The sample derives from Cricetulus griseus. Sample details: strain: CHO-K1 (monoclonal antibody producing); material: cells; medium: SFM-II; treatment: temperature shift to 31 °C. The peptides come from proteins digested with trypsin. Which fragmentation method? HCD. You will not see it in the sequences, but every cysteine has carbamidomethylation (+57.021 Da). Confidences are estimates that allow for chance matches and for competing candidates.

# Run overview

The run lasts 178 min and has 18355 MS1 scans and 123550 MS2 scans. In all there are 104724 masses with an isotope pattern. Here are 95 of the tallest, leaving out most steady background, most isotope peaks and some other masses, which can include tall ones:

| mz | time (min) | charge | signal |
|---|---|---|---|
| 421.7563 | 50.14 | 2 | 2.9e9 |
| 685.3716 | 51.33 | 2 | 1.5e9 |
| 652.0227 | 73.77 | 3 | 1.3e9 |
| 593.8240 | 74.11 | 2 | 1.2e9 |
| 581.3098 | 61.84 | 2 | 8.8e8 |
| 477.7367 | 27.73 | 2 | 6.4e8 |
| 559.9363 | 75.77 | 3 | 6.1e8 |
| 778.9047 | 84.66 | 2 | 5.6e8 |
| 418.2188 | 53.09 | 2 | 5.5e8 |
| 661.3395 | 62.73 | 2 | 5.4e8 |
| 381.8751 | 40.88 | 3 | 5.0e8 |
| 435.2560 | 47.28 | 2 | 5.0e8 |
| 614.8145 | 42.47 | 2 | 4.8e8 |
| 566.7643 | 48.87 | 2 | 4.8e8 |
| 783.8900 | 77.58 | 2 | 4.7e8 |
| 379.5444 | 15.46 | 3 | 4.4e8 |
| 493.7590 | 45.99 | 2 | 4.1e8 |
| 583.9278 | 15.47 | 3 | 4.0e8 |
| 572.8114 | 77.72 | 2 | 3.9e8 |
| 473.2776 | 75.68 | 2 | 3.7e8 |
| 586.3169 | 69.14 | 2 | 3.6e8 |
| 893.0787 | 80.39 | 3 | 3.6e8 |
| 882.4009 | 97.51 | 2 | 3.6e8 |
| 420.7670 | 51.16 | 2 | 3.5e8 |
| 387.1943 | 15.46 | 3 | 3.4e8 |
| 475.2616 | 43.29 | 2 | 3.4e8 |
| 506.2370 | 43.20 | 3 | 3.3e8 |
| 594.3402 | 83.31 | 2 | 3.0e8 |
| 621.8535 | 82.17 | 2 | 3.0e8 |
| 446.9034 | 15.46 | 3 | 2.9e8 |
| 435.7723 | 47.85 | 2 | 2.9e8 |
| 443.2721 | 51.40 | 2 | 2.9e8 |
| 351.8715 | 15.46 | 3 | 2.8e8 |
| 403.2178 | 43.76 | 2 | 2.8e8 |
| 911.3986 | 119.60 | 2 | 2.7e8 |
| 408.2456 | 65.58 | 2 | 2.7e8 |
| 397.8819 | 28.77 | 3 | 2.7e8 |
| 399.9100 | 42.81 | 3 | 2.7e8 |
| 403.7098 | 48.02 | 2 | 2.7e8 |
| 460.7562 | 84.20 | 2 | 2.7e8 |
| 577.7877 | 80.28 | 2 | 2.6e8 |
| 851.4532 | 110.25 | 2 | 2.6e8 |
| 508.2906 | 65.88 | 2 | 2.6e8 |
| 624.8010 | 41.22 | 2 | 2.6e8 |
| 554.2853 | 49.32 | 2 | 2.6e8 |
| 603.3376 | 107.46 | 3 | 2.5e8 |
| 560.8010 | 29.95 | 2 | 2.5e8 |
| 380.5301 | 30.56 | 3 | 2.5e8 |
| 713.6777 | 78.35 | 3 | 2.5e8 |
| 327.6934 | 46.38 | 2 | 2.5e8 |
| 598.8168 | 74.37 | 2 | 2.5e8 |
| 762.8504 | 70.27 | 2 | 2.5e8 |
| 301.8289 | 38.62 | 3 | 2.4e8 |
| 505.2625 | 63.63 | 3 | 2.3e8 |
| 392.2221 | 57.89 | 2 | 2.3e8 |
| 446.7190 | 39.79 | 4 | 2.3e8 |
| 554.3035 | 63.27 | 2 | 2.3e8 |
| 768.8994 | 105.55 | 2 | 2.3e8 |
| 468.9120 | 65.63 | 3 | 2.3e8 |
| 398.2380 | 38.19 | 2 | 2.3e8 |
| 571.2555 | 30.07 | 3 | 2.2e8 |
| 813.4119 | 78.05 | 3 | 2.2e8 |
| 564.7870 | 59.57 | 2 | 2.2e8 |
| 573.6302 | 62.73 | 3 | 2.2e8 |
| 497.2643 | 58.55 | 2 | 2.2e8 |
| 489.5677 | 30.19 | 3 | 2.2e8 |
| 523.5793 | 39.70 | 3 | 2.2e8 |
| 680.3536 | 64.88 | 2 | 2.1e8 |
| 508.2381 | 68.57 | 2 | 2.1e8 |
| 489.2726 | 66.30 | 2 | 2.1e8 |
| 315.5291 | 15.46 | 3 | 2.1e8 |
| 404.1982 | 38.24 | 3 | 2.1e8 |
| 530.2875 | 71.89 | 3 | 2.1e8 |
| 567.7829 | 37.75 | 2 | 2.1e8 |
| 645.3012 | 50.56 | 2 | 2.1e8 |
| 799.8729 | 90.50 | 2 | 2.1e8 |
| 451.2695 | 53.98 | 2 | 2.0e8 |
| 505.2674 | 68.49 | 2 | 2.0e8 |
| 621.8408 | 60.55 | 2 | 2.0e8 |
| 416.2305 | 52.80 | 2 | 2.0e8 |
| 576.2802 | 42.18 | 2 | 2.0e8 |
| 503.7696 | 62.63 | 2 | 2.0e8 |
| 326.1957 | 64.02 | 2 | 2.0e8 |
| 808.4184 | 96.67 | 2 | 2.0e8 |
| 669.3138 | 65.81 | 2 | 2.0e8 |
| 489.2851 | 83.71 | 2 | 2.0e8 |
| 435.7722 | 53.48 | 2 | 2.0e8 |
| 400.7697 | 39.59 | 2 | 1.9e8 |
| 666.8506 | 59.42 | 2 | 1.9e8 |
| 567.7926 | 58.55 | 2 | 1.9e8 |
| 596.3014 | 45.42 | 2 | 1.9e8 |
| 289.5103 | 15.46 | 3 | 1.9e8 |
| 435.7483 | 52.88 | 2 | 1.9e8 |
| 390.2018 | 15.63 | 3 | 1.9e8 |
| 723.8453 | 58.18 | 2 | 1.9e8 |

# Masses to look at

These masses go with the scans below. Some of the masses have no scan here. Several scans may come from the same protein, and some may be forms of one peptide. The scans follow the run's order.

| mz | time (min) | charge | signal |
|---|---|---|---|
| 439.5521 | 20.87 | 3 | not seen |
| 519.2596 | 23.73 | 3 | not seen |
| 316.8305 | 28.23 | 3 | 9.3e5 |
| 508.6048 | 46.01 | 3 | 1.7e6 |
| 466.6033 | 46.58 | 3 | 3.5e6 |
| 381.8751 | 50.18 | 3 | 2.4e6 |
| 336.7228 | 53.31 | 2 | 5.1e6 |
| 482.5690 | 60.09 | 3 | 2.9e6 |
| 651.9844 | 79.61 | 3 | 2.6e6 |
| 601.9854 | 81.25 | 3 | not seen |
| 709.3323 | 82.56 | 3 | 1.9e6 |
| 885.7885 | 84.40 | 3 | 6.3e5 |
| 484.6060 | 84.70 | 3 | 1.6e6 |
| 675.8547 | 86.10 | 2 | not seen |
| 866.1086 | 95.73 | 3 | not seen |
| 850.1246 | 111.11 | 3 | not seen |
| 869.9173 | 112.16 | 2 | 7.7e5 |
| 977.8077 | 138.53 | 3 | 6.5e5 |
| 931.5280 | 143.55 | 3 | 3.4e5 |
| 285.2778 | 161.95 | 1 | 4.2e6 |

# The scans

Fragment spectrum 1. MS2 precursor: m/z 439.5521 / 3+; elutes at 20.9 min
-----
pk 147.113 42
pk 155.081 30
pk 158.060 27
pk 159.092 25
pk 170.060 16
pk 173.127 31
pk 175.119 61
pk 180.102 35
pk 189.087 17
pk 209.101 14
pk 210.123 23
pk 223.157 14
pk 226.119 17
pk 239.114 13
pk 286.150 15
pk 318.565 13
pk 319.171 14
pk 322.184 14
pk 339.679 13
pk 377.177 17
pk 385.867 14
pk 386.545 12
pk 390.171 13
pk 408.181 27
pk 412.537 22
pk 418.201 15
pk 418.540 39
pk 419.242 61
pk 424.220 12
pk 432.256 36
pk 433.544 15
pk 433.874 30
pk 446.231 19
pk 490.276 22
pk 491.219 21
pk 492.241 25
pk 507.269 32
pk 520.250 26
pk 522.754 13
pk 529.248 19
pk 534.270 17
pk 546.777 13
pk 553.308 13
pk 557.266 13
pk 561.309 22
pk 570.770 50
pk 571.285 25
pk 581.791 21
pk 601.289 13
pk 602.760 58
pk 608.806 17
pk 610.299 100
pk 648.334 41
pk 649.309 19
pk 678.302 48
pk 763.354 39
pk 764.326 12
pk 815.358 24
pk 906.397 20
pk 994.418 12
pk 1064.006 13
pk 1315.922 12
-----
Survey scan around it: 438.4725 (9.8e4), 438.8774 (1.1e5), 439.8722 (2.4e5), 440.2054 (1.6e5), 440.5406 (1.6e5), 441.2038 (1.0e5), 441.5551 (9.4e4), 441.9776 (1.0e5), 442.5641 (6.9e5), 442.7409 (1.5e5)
Best hit: PGAAEKDSELSGR
Confidence: 0.99
Runners-up: none close
Fragment assignments: y12 2+ = 610.299; y1 = 175.119; y6 = 648.334; y7 = 763.354; y4 = 432.256; b2 = 155.081; prec-NH3 3+ = 433.874; b5-H2O = 408.181; y5 = 561.309; y11 2+ = 581.791; y8 2+ = 446.231; b3 = 226.119; prec-H2O 3+ = 433.544; y3 = 319.171; y12-H2O 2+ = 601.289

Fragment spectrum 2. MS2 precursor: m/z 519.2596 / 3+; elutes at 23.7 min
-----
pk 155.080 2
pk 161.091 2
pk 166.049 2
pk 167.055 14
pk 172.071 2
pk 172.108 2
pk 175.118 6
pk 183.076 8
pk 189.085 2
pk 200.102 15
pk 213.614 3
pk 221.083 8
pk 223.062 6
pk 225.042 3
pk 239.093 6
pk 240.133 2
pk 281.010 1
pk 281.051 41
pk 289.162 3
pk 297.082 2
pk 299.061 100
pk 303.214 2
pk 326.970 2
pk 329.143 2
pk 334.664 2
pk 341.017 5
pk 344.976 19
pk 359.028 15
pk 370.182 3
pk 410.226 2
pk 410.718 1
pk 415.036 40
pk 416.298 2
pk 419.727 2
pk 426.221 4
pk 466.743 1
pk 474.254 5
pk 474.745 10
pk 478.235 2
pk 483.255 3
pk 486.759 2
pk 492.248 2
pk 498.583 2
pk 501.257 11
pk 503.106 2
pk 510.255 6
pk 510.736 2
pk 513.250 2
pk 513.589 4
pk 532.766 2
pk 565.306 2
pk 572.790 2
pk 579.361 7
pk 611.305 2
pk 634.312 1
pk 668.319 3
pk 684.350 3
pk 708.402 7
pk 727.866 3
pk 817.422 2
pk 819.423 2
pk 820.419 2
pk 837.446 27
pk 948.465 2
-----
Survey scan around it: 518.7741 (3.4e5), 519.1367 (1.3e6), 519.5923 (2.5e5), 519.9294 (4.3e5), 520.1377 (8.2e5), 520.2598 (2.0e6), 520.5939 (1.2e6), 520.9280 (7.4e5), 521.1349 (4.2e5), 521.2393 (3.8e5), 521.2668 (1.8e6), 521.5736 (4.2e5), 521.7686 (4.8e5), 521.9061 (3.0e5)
Best hit: TSFRPVEAGGQHGGR
Confidence: 0.90
Runners-up: none close
Fragment assignments: y1 = 175.118; y4 = 426.221; prec-NH3 3+ = 513.589; y3 = 289.162; y7 = 668.319; y13 2+ = 684.350; y8 2+ = 370.182; y14 2+ = 727.866; y4 2+ = 213.614; y7 2+ = 334.664; b7 = 817.422; b2 = 189.085; y6 = 611.305; y11 2+ = 532.766; a2 = 161.091; b12 2+ = 634.312

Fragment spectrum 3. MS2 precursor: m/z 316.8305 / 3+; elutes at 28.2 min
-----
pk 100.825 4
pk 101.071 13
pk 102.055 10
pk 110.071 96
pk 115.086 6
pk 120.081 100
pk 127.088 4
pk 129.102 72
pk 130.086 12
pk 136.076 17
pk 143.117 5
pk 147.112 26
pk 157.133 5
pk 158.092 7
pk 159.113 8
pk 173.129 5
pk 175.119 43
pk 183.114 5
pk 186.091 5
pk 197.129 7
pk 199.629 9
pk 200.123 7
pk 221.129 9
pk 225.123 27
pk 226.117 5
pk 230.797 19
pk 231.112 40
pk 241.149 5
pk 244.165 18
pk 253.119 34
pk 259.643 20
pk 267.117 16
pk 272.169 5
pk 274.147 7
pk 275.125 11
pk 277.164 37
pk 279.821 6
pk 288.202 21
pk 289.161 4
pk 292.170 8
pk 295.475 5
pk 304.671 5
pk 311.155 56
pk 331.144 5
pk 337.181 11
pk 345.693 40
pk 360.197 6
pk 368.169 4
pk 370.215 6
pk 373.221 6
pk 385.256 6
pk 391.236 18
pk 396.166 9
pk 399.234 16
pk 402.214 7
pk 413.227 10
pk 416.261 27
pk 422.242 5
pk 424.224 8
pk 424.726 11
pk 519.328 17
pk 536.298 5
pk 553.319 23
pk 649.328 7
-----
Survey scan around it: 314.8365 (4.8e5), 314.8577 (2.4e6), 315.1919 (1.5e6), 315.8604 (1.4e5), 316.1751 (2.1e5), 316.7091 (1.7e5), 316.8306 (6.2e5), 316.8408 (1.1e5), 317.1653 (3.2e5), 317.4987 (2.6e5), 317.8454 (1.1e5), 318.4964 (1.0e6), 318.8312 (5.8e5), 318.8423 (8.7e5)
Best hit: [-17.0265]-QFHHQLR
Confidence: 0.99
Runners-up: none close
Fragment assignments: F immonium = 120.081; H immonium = 110.071; prec-NH3 3+ = 311.155; y1 = 175.119; a2 = 231.112; y5 2+ = 345.693; y4 2+ = 277.164; y3 = 416.261; y4 = 553.319; y2 = 288.202; y5 3+ = 230.797; b4 2+ = 267.117; y3-NH3 = 399.234; Q immonium = 101.071; y5-NH3 2+ = 337.181; int. HH = 275.125; b3 = 396.166; y1-NH3 = 158.092; y3-NH3 2+ = 200.123; y6 3+ = 279.821; b5 2+ = 331.144; y4-NH3 = 536.298; a3 = 368.169

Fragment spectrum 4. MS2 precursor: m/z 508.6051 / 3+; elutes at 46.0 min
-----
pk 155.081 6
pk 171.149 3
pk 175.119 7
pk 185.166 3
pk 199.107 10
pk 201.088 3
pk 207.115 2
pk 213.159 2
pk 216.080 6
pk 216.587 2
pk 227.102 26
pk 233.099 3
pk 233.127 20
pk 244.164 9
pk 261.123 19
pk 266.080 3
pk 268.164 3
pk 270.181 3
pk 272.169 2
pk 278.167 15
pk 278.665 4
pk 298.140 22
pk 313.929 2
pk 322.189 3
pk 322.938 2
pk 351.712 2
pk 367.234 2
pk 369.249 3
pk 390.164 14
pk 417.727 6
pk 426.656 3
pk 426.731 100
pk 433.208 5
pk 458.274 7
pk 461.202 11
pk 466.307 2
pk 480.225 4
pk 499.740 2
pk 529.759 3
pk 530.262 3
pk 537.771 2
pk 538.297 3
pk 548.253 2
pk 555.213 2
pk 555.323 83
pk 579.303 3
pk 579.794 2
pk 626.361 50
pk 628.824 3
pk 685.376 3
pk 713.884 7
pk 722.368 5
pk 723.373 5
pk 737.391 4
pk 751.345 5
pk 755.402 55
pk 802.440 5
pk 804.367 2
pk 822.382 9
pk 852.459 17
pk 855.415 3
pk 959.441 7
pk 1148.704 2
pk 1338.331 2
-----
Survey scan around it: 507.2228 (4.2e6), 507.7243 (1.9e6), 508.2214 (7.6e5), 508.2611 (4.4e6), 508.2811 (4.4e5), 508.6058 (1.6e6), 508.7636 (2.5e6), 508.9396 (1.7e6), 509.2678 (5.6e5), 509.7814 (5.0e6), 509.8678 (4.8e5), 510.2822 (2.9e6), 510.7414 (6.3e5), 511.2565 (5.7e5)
Best hit: PGLVVVHAEDGTTTK
Confidence: 0.90
Runners-up: none close
Fragment assignments: y8 = 822.382; y9 = 959.441; y14 2+ = 713.884; b2 = 155.081; y7 = 751.345; y9 2+ = 480.225; y11 2+ = 579.303; y12 2+ = 628.824; y13 2+ = 685.376; y10 2+ isotope = 530.262; y10 2+ = 529.759; b3 = 268.164; b5 = 466.307; y8-H2O = 804.367; b4 = 367.234; b7 2+ = 351.712

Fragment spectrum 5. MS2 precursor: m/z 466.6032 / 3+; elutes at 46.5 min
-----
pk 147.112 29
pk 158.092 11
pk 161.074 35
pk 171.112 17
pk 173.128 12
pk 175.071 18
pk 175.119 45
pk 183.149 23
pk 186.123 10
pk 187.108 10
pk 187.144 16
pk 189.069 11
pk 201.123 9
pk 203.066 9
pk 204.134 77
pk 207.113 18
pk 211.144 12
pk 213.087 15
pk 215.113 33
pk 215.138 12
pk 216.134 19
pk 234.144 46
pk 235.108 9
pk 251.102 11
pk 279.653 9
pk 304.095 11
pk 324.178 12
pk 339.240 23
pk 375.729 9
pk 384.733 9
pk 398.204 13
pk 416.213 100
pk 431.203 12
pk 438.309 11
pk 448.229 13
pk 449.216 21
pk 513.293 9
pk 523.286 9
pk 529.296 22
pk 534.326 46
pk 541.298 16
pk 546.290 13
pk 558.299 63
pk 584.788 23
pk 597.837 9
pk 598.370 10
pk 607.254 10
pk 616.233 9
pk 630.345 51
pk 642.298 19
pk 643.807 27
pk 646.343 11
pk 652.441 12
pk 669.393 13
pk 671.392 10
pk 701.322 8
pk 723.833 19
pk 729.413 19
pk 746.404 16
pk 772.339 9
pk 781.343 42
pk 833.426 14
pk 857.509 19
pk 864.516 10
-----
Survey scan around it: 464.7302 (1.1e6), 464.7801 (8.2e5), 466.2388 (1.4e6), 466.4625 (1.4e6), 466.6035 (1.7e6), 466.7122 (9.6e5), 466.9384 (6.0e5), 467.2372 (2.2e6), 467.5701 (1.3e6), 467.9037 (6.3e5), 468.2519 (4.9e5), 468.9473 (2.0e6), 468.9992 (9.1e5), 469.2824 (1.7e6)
Best hit: DSKPIKVTLPDGK
Confidence: 0.99
Runners-up: none close
Fragment assignments: y4 = 416.213; y2 = 204.134; y6 = 630.345; y10 2+ = 534.326; y1 = 147.112; int. KPI = 339.240; y5 = 529.296; y7 = 729.413; y8 = 857.509; a2 = 175.071; b5 = 541.298; b6 = 669.393; y4-H2O = 398.204; int. PIKVTL = 652.441; int. PIKV = 438.309; y11 2+ = 598.370; y2-NH3 = 187.108; y2-H2O = 186.123; b5-H2O = 523.286; b7 2+ = 384.733; b11 2+ = 597.837; b2 = 203.066; b7-H2O 2+ = 375.729

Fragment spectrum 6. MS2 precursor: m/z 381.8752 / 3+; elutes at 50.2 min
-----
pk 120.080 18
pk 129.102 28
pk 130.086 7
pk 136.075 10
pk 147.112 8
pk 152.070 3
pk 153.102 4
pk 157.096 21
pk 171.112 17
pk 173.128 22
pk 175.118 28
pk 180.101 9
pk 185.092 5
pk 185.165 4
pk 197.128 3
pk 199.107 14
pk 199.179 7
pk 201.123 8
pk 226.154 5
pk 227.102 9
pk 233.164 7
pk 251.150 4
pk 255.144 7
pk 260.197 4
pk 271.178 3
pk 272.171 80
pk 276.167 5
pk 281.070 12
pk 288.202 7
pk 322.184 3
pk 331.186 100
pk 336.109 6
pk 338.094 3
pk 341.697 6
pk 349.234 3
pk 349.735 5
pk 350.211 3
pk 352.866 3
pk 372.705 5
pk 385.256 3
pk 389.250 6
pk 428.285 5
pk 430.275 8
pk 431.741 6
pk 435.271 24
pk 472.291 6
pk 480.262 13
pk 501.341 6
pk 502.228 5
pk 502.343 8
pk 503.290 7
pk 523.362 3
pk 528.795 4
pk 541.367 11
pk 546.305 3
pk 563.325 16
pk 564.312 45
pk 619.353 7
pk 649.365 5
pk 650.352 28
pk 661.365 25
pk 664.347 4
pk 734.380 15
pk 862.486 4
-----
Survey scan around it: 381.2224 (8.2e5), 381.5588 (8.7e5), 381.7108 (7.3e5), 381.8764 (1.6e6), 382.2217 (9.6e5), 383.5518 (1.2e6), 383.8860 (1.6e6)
Best hit: SPPKDFSIPR
Confidence: 0.99
Runners-up: none close
Fragment assignments: y2 = 272.171; y1 = 175.118; a2 = 157.096; F immonium = 120.080; y6 = 734.380; y8 2+ = 480.262; y2-NH3 = 255.144; y5 = 619.353; y4 = 472.291; y7 2+ = 431.741; b2 = 185.092; y7 = 862.486; y9 2+ = 528.795; y9 3+ = 352.866; y3 = 385.256

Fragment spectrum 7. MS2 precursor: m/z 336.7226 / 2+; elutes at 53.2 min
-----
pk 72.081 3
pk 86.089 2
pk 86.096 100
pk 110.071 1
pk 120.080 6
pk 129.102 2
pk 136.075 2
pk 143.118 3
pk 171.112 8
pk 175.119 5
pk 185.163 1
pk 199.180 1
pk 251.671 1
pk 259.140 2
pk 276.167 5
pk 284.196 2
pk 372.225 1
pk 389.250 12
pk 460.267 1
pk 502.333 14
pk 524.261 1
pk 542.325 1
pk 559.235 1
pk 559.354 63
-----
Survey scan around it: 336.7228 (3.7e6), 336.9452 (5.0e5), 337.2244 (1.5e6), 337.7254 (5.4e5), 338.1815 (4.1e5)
Best hit: LGLGGKK
Confidence: 0.85
Runners-up: another sequence or form (prob. 0.15)
Fragment assignments: L/I immonium = 86.096; y6 = 559.354; y5 = 502.333; y4 = 389.250; b2 = 171.112; a2 = 143.118; b3 = 284.196; y1-H2O = 129.102; y5 2+ = 251.671; y6-NH3 = 542.325; y4-NH3 = 372.225

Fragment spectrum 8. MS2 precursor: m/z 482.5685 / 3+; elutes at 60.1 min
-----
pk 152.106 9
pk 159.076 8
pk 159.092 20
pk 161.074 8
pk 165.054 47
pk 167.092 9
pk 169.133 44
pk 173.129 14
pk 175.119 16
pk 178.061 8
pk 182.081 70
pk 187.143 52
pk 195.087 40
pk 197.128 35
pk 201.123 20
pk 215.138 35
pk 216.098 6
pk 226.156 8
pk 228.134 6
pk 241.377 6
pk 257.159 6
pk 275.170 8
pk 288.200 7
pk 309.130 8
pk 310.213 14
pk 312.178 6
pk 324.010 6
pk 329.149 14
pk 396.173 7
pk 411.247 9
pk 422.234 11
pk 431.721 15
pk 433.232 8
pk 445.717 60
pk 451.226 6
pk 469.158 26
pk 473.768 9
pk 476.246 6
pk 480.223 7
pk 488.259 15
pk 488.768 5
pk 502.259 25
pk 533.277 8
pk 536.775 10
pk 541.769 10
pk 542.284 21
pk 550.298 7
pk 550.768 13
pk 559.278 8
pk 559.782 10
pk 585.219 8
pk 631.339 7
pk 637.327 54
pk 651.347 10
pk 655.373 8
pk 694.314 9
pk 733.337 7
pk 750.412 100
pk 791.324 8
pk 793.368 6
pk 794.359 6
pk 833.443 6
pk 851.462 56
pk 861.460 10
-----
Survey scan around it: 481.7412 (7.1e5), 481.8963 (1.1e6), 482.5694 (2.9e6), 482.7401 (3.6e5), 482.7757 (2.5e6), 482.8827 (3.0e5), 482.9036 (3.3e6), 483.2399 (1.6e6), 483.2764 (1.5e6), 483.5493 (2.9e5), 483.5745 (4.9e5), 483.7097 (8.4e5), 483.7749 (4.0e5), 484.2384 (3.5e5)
Best hit: GHNCPKPVLNFY
Confidence: 0.99
Runners-up: none close
Fragment assignments: y1 = 182.081; b8 2+ = 445.717; b2 = 195.087; b4 = 469.158; b9 2+ = 502.259; y2 = 329.149; int. PVL = 310.213; b10-NH3 2+ = 550.768; b10 2+ isotope = 559.782; b6 = 694.314; a2 = 167.092; b10 2+ = 559.278; b3 = 309.130

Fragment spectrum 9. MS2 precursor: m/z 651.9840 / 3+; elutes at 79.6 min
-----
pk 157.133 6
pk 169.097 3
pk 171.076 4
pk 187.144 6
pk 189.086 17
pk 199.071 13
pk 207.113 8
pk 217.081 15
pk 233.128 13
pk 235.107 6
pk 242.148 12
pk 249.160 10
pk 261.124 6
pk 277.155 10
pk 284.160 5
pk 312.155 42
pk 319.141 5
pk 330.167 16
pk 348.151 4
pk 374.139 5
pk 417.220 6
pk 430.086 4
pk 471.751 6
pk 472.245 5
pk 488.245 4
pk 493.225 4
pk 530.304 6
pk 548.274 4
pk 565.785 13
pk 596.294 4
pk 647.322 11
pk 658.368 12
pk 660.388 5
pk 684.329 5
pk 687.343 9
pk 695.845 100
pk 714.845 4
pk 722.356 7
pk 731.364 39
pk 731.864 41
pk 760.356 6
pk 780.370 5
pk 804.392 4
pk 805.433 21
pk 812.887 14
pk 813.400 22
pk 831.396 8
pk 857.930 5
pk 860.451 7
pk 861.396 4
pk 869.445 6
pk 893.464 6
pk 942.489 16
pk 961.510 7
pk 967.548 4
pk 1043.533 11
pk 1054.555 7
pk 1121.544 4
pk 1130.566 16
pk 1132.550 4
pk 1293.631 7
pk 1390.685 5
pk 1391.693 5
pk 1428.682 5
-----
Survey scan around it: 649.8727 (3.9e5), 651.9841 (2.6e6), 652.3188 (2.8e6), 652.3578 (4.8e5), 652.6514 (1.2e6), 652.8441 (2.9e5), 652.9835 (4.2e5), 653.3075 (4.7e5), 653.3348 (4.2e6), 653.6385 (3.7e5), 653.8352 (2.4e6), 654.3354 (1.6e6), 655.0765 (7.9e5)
Best hit: DTLYAPYSTHFQLQNR
Confidence: 0.99
Runners-up: none close
Fragment assignments: y11 2+ = 695.845; b3-H2O = 312.155; y12 2+ isotope = 731.864; y12 2+ = 731.364; y6 = 805.433; a2 = 189.086; b3 = 330.167; y7 = 942.489; y9 = 1130.566; b2 = 217.081; y13 2+ = 812.887; int. PY-CO = 233.128; b2-H2O = 199.071; y9 2+ = 565.785; y5 = 658.368; int. QL = 242.148; y8 = 1043.533; y10 2+ = 647.322; int. LY-CO = 249.160; int. LY = 277.155; y11-NH3 2+ = 687.343; int. YA-CO = 207.113; y10 = 1293.631; y12-H2O 2+ = 722.356; y14-H2O 2+ = 860.451; int. YA = 235.107; y7 2+ = 471.751; b13-H2O 2+ = 760.356; int. PY = 261.124; y14 2+ = 869.445; y4 = 530.304; y3 = 417.220; y11 isotope = 1391.693; y11 = 1390.685; y13-NH3 2+ = 804.392; b4 = 493.225; int. AP = 169.097

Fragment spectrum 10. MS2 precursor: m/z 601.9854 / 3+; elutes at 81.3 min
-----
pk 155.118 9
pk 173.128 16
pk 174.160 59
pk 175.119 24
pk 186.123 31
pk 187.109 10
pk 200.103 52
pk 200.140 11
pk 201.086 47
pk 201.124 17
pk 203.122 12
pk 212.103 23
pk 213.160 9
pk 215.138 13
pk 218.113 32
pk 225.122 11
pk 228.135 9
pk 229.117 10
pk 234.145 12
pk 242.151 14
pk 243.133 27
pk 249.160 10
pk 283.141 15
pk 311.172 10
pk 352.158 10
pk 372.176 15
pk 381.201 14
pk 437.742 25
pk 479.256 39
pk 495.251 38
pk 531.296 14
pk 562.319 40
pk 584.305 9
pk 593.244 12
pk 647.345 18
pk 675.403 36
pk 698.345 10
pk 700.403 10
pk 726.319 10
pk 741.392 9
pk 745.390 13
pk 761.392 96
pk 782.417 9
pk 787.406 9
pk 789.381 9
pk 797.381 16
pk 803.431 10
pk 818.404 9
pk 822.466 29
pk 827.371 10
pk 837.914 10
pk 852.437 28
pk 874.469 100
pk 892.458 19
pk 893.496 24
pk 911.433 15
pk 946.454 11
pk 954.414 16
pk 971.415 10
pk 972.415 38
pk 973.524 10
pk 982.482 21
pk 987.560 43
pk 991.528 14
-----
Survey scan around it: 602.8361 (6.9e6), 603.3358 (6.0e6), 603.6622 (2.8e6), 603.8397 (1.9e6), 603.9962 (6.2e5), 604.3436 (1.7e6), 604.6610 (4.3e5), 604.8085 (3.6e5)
Best hit: GKPPDVSTEAFLTNLSK
Confidence: 0.99
Runners-up: none close
Fragment assignments: y14 2+ = 761.392; y5 = 562.319; b5 = 495.251; y6 = 675.403; b2 = 186.123; y7 = 822.466; y8 = 893.496; b10 = 982.482; y2 = 234.145

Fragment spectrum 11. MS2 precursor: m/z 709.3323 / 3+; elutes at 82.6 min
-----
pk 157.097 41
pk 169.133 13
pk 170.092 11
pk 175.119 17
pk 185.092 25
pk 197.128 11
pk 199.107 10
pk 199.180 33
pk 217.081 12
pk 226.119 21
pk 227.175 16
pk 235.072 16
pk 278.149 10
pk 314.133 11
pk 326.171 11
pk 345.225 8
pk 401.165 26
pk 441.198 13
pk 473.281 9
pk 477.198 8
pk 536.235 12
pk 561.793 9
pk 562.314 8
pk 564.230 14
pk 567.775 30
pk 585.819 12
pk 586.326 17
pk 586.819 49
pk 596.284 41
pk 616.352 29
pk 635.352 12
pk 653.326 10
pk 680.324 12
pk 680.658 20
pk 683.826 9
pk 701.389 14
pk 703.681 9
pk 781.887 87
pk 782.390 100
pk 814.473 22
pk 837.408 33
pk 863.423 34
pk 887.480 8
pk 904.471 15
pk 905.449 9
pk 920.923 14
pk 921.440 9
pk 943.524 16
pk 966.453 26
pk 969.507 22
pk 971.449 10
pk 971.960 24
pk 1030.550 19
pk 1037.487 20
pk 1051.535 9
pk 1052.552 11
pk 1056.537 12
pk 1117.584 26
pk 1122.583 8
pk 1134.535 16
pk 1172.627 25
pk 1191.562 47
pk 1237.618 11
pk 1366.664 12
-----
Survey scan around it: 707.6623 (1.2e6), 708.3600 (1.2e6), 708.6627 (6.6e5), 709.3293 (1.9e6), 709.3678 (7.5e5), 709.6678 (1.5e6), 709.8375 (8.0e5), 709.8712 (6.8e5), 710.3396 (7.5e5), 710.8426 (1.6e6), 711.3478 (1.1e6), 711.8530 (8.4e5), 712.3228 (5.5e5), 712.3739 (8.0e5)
Best hit: SPTDYPVEDAFCKPQLMK
Confidence: 0.99
Runners-up: none close
Fragment assignments: y13 2+ isotope = 782.390; y13 2+ = 781.887; a2 = 157.097; y14 2+ = 863.423; y5 = 616.352; b4 = 401.165; b2 = 185.092; y17 3+ isotope = 680.658; y7 = 904.471; y15 2+ = 920.923; b5 = 564.230; int. PVED = 441.198; y17 3+ = 680.324; a5 = 536.235; y11 = 1366.664; y10 = 1237.618; int. PTD = 314.133; int. PVE = 326.171; y16 2+ = 971.449; y2 = 278.149; y9 2+ = 561.793; y11 2+ = 683.826; y8 = 1051.535; int. PTDY = 477.198; y9 = 1122.583
Another precursor seems to contribute: ILGPAESDEFLAR/2 at m/z 709.37, with y1 = 175.119; b2 = 227.175; y5 = 635.352; y7 = 837.408; y8 = 966.453; y9 = 1037.487; y10 = 1134.535; y11 = 1191.562

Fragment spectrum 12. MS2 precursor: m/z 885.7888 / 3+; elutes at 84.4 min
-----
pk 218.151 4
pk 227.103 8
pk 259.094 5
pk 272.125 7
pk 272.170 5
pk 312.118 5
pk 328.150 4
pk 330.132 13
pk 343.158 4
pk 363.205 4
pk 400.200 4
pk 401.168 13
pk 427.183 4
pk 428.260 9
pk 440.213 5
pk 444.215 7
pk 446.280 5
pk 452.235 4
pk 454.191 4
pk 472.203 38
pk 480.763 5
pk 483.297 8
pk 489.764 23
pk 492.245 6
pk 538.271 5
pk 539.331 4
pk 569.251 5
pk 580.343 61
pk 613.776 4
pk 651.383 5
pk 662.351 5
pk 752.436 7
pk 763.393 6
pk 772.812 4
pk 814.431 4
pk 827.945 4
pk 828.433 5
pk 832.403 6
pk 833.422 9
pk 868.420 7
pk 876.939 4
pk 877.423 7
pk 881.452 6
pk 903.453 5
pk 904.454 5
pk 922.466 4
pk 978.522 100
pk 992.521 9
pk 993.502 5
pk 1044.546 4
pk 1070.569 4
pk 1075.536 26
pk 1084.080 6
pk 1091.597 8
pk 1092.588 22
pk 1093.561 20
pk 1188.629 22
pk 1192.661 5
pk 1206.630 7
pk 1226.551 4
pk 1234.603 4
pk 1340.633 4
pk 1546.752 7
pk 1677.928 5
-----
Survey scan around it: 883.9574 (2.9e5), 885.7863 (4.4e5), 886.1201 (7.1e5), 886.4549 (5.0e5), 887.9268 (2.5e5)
Best hit: AAEEAPPPAEGLTSAATIPETAPPPAAK
Confidence: 0.90
Runners-up: none close
Fragment assignments: y10 = 978.522; y6 = 580.343; b5 = 472.203; y10 2+ = 489.764; y23 2+ = 1092.588; b4 = 401.168; int. AEE = 330.132; int. PE = 227.103; y5 = 483.297; y11 = 1091.597; b17-H2O = 1546.752; b3 = 272.125; y8 = 752.436; y23-NH3 2+ = 1084.080; int. PPPAE = 492.245; y10-H2O 2+ = 480.763; int. AEE-H2O = 312.118; b6 = 569.251; y7 = 651.383; int. EE = 259.094; y12 = 1192.661; b5-H2O = 454.191; int. PET = 328.150; b13 = 1234.603; y2 = 218.151; int. APPP = 363.205; int. EEAP = 427.183

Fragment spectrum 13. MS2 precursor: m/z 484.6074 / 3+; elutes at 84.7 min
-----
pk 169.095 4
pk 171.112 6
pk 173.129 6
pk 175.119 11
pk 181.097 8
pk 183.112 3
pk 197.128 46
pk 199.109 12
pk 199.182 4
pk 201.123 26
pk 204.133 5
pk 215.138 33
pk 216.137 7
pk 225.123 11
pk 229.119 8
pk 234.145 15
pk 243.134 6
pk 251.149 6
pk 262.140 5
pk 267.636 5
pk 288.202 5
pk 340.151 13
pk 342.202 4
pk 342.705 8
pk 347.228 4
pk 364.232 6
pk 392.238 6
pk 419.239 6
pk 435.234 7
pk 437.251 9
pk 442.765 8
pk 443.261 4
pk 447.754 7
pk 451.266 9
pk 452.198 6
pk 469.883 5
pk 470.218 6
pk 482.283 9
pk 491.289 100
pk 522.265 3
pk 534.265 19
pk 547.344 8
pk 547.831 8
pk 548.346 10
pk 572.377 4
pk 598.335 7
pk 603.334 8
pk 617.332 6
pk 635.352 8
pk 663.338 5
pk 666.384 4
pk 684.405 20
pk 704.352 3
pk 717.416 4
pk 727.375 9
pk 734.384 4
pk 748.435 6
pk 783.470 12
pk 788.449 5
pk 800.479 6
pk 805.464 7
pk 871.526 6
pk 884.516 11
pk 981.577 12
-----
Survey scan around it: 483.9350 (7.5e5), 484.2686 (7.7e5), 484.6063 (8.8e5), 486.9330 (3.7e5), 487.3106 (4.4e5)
Best hit: ELDLPTVHSIISK
Confidence: 0.99
Runners-up: none close
Fragment assignments: y9 2+ = 491.289; a2 = 215.138; int. TV = 201.123; y6 = 684.405; y2 = 234.145; b3-H2O = 340.151; y9 = 981.577; y7 = 783.470; int. PT = 199.109; y8 = 884.516; b2-H2O = 225.123; int. HSII = 451.266; y9-H2O 2+ = 482.283; int. VHSI = 437.251; int. PTVHSI = 635.352; int. LD = 229.119; y8 2+ = 442.765; y10 2+ = 547.831; int. PT-H2O = 181.097; y5 = 547.344; y6 2+ = 342.705; y2-H2O = 216.137; int. PTVH = 435.234; y7 2+ = 392.238; b2 = 243.134; int. TV-CO = 173.129; int. PT-CO = 171.112; y3 = 347.228; int. LDL = 342.202; int. TV-H2O = 183.112; int. PTVHS = 522.265

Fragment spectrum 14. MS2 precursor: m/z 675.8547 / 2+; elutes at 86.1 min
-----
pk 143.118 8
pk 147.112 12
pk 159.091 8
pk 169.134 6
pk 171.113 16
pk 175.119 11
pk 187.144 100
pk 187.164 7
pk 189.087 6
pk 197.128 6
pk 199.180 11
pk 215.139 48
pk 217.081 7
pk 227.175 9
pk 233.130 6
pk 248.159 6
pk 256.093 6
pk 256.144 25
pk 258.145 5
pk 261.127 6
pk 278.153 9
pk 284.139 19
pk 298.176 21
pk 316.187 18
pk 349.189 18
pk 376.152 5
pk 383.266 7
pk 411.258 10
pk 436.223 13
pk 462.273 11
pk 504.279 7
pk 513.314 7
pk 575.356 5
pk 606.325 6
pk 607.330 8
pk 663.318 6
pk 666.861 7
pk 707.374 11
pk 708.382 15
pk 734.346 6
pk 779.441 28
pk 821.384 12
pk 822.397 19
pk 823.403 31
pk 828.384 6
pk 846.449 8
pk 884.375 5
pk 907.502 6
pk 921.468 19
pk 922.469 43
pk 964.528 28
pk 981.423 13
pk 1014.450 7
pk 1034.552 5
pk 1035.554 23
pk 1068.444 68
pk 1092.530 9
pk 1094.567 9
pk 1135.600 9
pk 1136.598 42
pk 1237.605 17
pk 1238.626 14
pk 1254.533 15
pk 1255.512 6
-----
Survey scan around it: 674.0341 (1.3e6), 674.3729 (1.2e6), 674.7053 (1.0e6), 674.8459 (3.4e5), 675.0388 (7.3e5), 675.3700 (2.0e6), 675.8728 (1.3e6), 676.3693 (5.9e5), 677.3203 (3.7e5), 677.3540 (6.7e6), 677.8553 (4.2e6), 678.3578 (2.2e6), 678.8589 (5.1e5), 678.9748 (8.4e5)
Best hit: IGSEGQGFLIAMK
Confidence: 0.99
Runners-up: none close
Fragment assignments: y9 = 964.528; y7 = 779.441; y3 = 349.189; b2 = 171.113; y1 = 147.112; y4 = 462.273; y2 = 278.153; a2 = 143.118; y2-NH3 = 261.127; y8 = 907.502; y5 = 575.356; b3 = 258.145

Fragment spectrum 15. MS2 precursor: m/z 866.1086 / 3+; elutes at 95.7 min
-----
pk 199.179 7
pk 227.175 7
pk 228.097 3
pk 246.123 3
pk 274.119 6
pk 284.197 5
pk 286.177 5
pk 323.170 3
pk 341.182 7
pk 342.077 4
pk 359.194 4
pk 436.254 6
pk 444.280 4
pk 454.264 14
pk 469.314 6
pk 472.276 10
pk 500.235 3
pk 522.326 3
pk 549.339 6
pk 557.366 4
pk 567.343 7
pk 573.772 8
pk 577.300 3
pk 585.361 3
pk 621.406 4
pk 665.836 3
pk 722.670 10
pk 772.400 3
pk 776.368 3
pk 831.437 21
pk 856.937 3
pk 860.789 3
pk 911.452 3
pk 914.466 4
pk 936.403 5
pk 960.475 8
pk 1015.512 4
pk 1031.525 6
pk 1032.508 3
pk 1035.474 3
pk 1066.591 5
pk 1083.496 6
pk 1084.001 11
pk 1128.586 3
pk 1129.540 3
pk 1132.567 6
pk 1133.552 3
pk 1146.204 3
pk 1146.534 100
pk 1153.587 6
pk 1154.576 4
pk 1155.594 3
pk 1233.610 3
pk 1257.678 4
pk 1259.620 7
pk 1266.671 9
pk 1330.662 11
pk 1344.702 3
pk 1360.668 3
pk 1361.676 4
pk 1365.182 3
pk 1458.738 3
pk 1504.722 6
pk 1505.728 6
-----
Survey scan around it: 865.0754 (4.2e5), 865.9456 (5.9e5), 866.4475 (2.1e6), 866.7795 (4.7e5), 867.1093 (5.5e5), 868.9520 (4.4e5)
Best hit: NKPLQSLQEDLPTTAEPLMEVSR
Confidence: 0.90
Runners-up: none close
Fragment assignments: y7 = 831.437; y12 = 1330.662; b11 = 1266.671; y8 = 960.475; b4-NH3 = 436.254; b10 = 1153.587; y9 = 1031.525; y10 = 1132.567; y12 2+ = 665.836; b3-NH3 = 323.170; b10 2+ = 577.300; y11 = 1233.610

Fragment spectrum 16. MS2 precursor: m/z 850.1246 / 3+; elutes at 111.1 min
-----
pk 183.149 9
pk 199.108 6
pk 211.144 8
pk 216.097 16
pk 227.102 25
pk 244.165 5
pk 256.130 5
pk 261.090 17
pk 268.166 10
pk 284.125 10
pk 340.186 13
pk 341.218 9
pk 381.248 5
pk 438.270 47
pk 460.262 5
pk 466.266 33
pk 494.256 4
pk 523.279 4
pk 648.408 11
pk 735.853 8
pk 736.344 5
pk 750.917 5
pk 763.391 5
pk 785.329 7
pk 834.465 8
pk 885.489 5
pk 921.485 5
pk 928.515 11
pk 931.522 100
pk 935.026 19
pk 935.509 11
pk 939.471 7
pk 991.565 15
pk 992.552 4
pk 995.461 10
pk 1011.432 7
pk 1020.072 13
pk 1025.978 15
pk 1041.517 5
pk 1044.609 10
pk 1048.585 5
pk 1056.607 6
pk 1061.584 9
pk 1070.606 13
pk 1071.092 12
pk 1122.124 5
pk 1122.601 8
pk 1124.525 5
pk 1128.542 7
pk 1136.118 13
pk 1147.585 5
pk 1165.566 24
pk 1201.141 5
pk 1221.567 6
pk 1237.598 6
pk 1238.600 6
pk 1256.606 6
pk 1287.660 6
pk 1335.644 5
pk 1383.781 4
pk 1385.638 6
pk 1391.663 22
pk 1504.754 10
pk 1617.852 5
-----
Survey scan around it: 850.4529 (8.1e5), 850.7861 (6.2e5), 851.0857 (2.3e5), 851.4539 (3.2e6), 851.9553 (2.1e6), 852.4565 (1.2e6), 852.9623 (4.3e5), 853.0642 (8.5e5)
Best hit: GIPLPTGDTSPEPELLPGEPLPPPK
Confidence: 0.99
Runners-up: none close
Fragment assignments: y9 = 931.522; y4 = 438.270; y9 2+ = 466.266; int. PE = 227.102; b12 = 1165.566; b14 = 1391.663; int. PEL = 340.186; y6 = 648.408; int. PGE = 284.125; b15 = 1504.754; y10 = 1044.609; b3 = 268.166; y3 = 341.218; int. IP-CO = 183.149; int. IP = 211.144; y8 = 834.465; b10 = 939.471; int. PT = 199.108; b4 = 381.248; y2 = 244.165; b16 = 1617.852; int. PTG = 256.130; y13 = 1383.781; int. PGEPL = 494.256

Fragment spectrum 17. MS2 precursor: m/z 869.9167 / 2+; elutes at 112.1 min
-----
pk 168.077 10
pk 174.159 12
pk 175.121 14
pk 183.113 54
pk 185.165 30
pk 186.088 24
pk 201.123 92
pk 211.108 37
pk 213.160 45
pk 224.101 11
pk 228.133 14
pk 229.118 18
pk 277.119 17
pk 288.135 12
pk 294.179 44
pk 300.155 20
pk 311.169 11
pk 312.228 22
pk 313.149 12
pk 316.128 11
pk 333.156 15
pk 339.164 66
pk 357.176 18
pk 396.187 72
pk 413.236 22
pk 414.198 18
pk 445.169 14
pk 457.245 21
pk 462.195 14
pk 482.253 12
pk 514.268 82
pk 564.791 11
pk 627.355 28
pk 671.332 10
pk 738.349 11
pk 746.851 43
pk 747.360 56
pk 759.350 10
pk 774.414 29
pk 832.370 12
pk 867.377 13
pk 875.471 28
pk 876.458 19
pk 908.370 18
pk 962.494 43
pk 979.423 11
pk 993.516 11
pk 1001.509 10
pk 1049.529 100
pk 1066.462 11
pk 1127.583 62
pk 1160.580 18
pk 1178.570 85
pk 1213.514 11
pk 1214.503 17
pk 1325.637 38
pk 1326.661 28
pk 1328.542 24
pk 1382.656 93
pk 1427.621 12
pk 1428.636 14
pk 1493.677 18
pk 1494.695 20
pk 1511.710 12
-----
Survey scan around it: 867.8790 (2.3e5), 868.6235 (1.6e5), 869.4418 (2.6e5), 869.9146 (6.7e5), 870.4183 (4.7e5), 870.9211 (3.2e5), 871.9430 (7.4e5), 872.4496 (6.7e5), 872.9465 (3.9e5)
Best hit: EVQGFESSTFLGYFK
Confidence: 0.99
Runners-up: none close
Fragment assignments: y9 = 1049.529; y12 = 1382.656; a2 = 201.123; y10 = 1178.570; y4 = 514.268; b4-H2O = 396.187; b3-H2O = 339.164; y13-NH3 2+ = 747.360; y2 = 294.179; y8 = 962.494; y13-H2O 2+ = 746.851; y11 = 1325.637; b2-H2O = 211.108; y6 = 774.414; y7 = 875.471; y5 = 627.355; int. QG = 186.088; y3 = 457.245; b3 = 357.176; y13-NH3 = 1493.677; b4 = 414.198; b2 = 229.118; int. FE = 277.119; int. QGF = 333.156; int. QGFE = 462.195; b13-NH3 = 1428.636; int. VQ = 228.133

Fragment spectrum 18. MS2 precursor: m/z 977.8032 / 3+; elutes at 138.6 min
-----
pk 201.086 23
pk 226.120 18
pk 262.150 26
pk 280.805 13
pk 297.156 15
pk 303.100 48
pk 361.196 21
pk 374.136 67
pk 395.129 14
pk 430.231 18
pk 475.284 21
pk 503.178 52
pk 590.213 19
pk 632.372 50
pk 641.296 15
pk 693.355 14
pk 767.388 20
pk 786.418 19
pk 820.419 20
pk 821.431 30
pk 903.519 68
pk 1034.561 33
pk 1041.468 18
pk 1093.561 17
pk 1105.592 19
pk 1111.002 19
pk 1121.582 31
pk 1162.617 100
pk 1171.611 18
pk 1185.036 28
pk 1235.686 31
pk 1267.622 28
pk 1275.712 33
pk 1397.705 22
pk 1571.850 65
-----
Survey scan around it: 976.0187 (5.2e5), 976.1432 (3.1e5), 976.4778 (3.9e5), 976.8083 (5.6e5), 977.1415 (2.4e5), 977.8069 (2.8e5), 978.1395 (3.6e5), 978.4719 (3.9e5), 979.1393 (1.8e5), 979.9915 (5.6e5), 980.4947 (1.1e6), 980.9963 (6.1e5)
Best hit: [+42.0106]-MEAESPASEGVTEPQALGAMGTIGSLLSR
Confidence: 0.90
Runners-up: none close
Fragment assignments: y12 = 1162.617; y9 = 903.519; b3 = 374.136; y16 = 1571.850; b4 = 503.178; y6 = 632.372; b2 = 303.100; y10 = 1034.561; y13 = 1275.712; y2 = 262.150; int. EA = 201.086; y11 = 1105.592; y16 2+ = 786.418; b5 = 590.213; int. PQ = 226.120; y24 2+ = 1171.611; int. PQA = 297.156

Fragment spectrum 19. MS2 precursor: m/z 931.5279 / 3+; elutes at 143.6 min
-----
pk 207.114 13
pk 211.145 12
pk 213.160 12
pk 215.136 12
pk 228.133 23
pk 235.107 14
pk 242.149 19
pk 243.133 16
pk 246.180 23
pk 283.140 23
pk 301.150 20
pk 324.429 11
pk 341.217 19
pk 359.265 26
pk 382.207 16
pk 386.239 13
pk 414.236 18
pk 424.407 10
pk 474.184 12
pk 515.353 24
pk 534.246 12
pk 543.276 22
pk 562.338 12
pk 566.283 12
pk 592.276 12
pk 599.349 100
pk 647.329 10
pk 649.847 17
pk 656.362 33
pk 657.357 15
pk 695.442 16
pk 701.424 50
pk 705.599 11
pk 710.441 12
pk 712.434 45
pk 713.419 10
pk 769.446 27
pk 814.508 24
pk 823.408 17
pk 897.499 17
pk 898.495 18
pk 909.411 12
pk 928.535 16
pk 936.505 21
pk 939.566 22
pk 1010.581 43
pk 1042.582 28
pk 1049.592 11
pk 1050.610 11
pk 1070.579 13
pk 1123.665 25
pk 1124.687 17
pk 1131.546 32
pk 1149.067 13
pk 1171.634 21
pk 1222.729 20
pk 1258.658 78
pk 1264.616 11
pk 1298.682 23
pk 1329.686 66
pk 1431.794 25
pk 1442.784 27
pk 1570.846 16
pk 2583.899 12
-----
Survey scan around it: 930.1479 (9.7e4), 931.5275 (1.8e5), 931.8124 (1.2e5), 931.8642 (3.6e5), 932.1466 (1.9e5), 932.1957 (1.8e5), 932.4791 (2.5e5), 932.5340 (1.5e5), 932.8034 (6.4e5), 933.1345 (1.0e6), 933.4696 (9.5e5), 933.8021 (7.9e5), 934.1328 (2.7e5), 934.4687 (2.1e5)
Best hit: ATQIELLQLLVQIASENNLGEGVIVK
Confidence: 0.99
Runners-up: none close
Fragment assignments: y12 = 1258.658; y13 = 1329.686; y7 = 701.424; b9 = 1010.581; b6 = 656.362; y10 = 1042.582; b7 = 769.446; y14 = 1442.784; y3 = 359.265; b10 = 1123.665; y8 = 814.508; y5 = 515.353; int. VQ = 228.133; b3-H2O = 283.140; y2 = 246.180; b5 = 543.276; y11 = 1171.634; b11 = 1222.729; b3 = 301.150; int. QI = 242.149; int. LVQ = 341.217; b4 = 414.236; b8 isotope = 898.495; b8 = 897.499; y9 = 928.535; int. IE = 243.133; y15 = 1570.846; a4 = 386.239; int. LV = 213.160; int. IE-CO = 215.136

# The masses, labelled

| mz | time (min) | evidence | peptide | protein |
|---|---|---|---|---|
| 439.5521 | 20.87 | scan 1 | PGAAEKDSELSGR | Eif2b2 |
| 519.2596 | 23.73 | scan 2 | TSFRPVEAGGQHGGR | Casc3 |
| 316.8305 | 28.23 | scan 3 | [-17.0265]-QFHHQLR | Eukaryotic translation initiation factor 3 subunit C (A0A9J7FLA0) |
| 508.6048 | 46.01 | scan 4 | PGLVVVHAEDGTTTK | ATP synthase F(1) complex subunit delta, mitochondrial (A0A061I2Y3) |
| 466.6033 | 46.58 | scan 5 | DSKPIKVTLPDGK | Tars1 |
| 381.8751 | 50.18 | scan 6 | SPPKDFSIPR | Gprc5a |
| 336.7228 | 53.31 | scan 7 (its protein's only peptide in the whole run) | LGLGGKK | Uncharacterized protein (G3I1Z8) (rests on one peptide) |
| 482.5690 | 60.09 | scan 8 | GHNCPKPVLNFY | Ddx5 |
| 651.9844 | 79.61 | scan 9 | DTLYAPYSTHFQLQNR | Gprc5a |
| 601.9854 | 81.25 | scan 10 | GKPPDVSTEAFLTNLSK | PHD finger protein 3 (A0A061IJH9) |
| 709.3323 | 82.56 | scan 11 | SPTDYPVEDAFCKPQLMK | Gprc5a |
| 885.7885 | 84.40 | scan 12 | AAEEAPPPAEGLTSAATIPETAPPPAAK | Casc3 |
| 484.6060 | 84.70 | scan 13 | ELDLPTVHSIISK | Eukaryotic translation initiation factor 3 subunit C (A0A9J7FLA0) |
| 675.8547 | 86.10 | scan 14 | IGSEGQGFLIAMK | Acad8 |
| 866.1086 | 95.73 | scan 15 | NKPLQSLQEDLPTTAEPLMEVSR | PHD finger protein 3 (A0A061IJH9) |
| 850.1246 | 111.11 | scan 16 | GIPLPTGDTSPEPELLPGEPLPPPK | Eif3g |
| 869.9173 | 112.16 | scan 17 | EVQGFESSTFLGYFK | Gelsolin (A0A061HXN7) |
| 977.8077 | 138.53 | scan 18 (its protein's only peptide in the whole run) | [+42.0106]-MEAESPASEGVTEPQALGAMGTIGSLLSR | Slc35f2 (rests on one peptide) |
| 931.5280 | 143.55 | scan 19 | ATQIELLQLLVQIASENNLGEGVIVK | Eukaryotic translation initiation factor 3 subunit C (A0A9J7FLA0) |
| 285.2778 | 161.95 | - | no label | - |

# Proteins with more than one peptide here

- Scans 2 and 12: 2 peptides of Protein CASC3 (Casc3, A0A8C2M6A6). These scans cover residues 322-336 and 418-445 of its 701 residues.
- Scans 3, 13 and 19: 3 peptides of Eukaryotic translation initiation factor 3 subunit C (LOC100754077, A0A9J7FLA0). These scans cover residues 351-376, 716-722 and 815-827 of its 916 residues.
- Scans 6, 9 and 11: 3 peptides of G protein-coupled receptor, family C, group 5, member A (Gprc5a, G3HB39). These scans cover residues 271-288 and 311-336 of its 354 residues.
- Scans 10 and 15: 2 peptides of PHD finger protein 3 (H671_1g2434, A0A061IJH9). These scans cover residues 1445-1467 and 1597-1613 of its 2058 residues.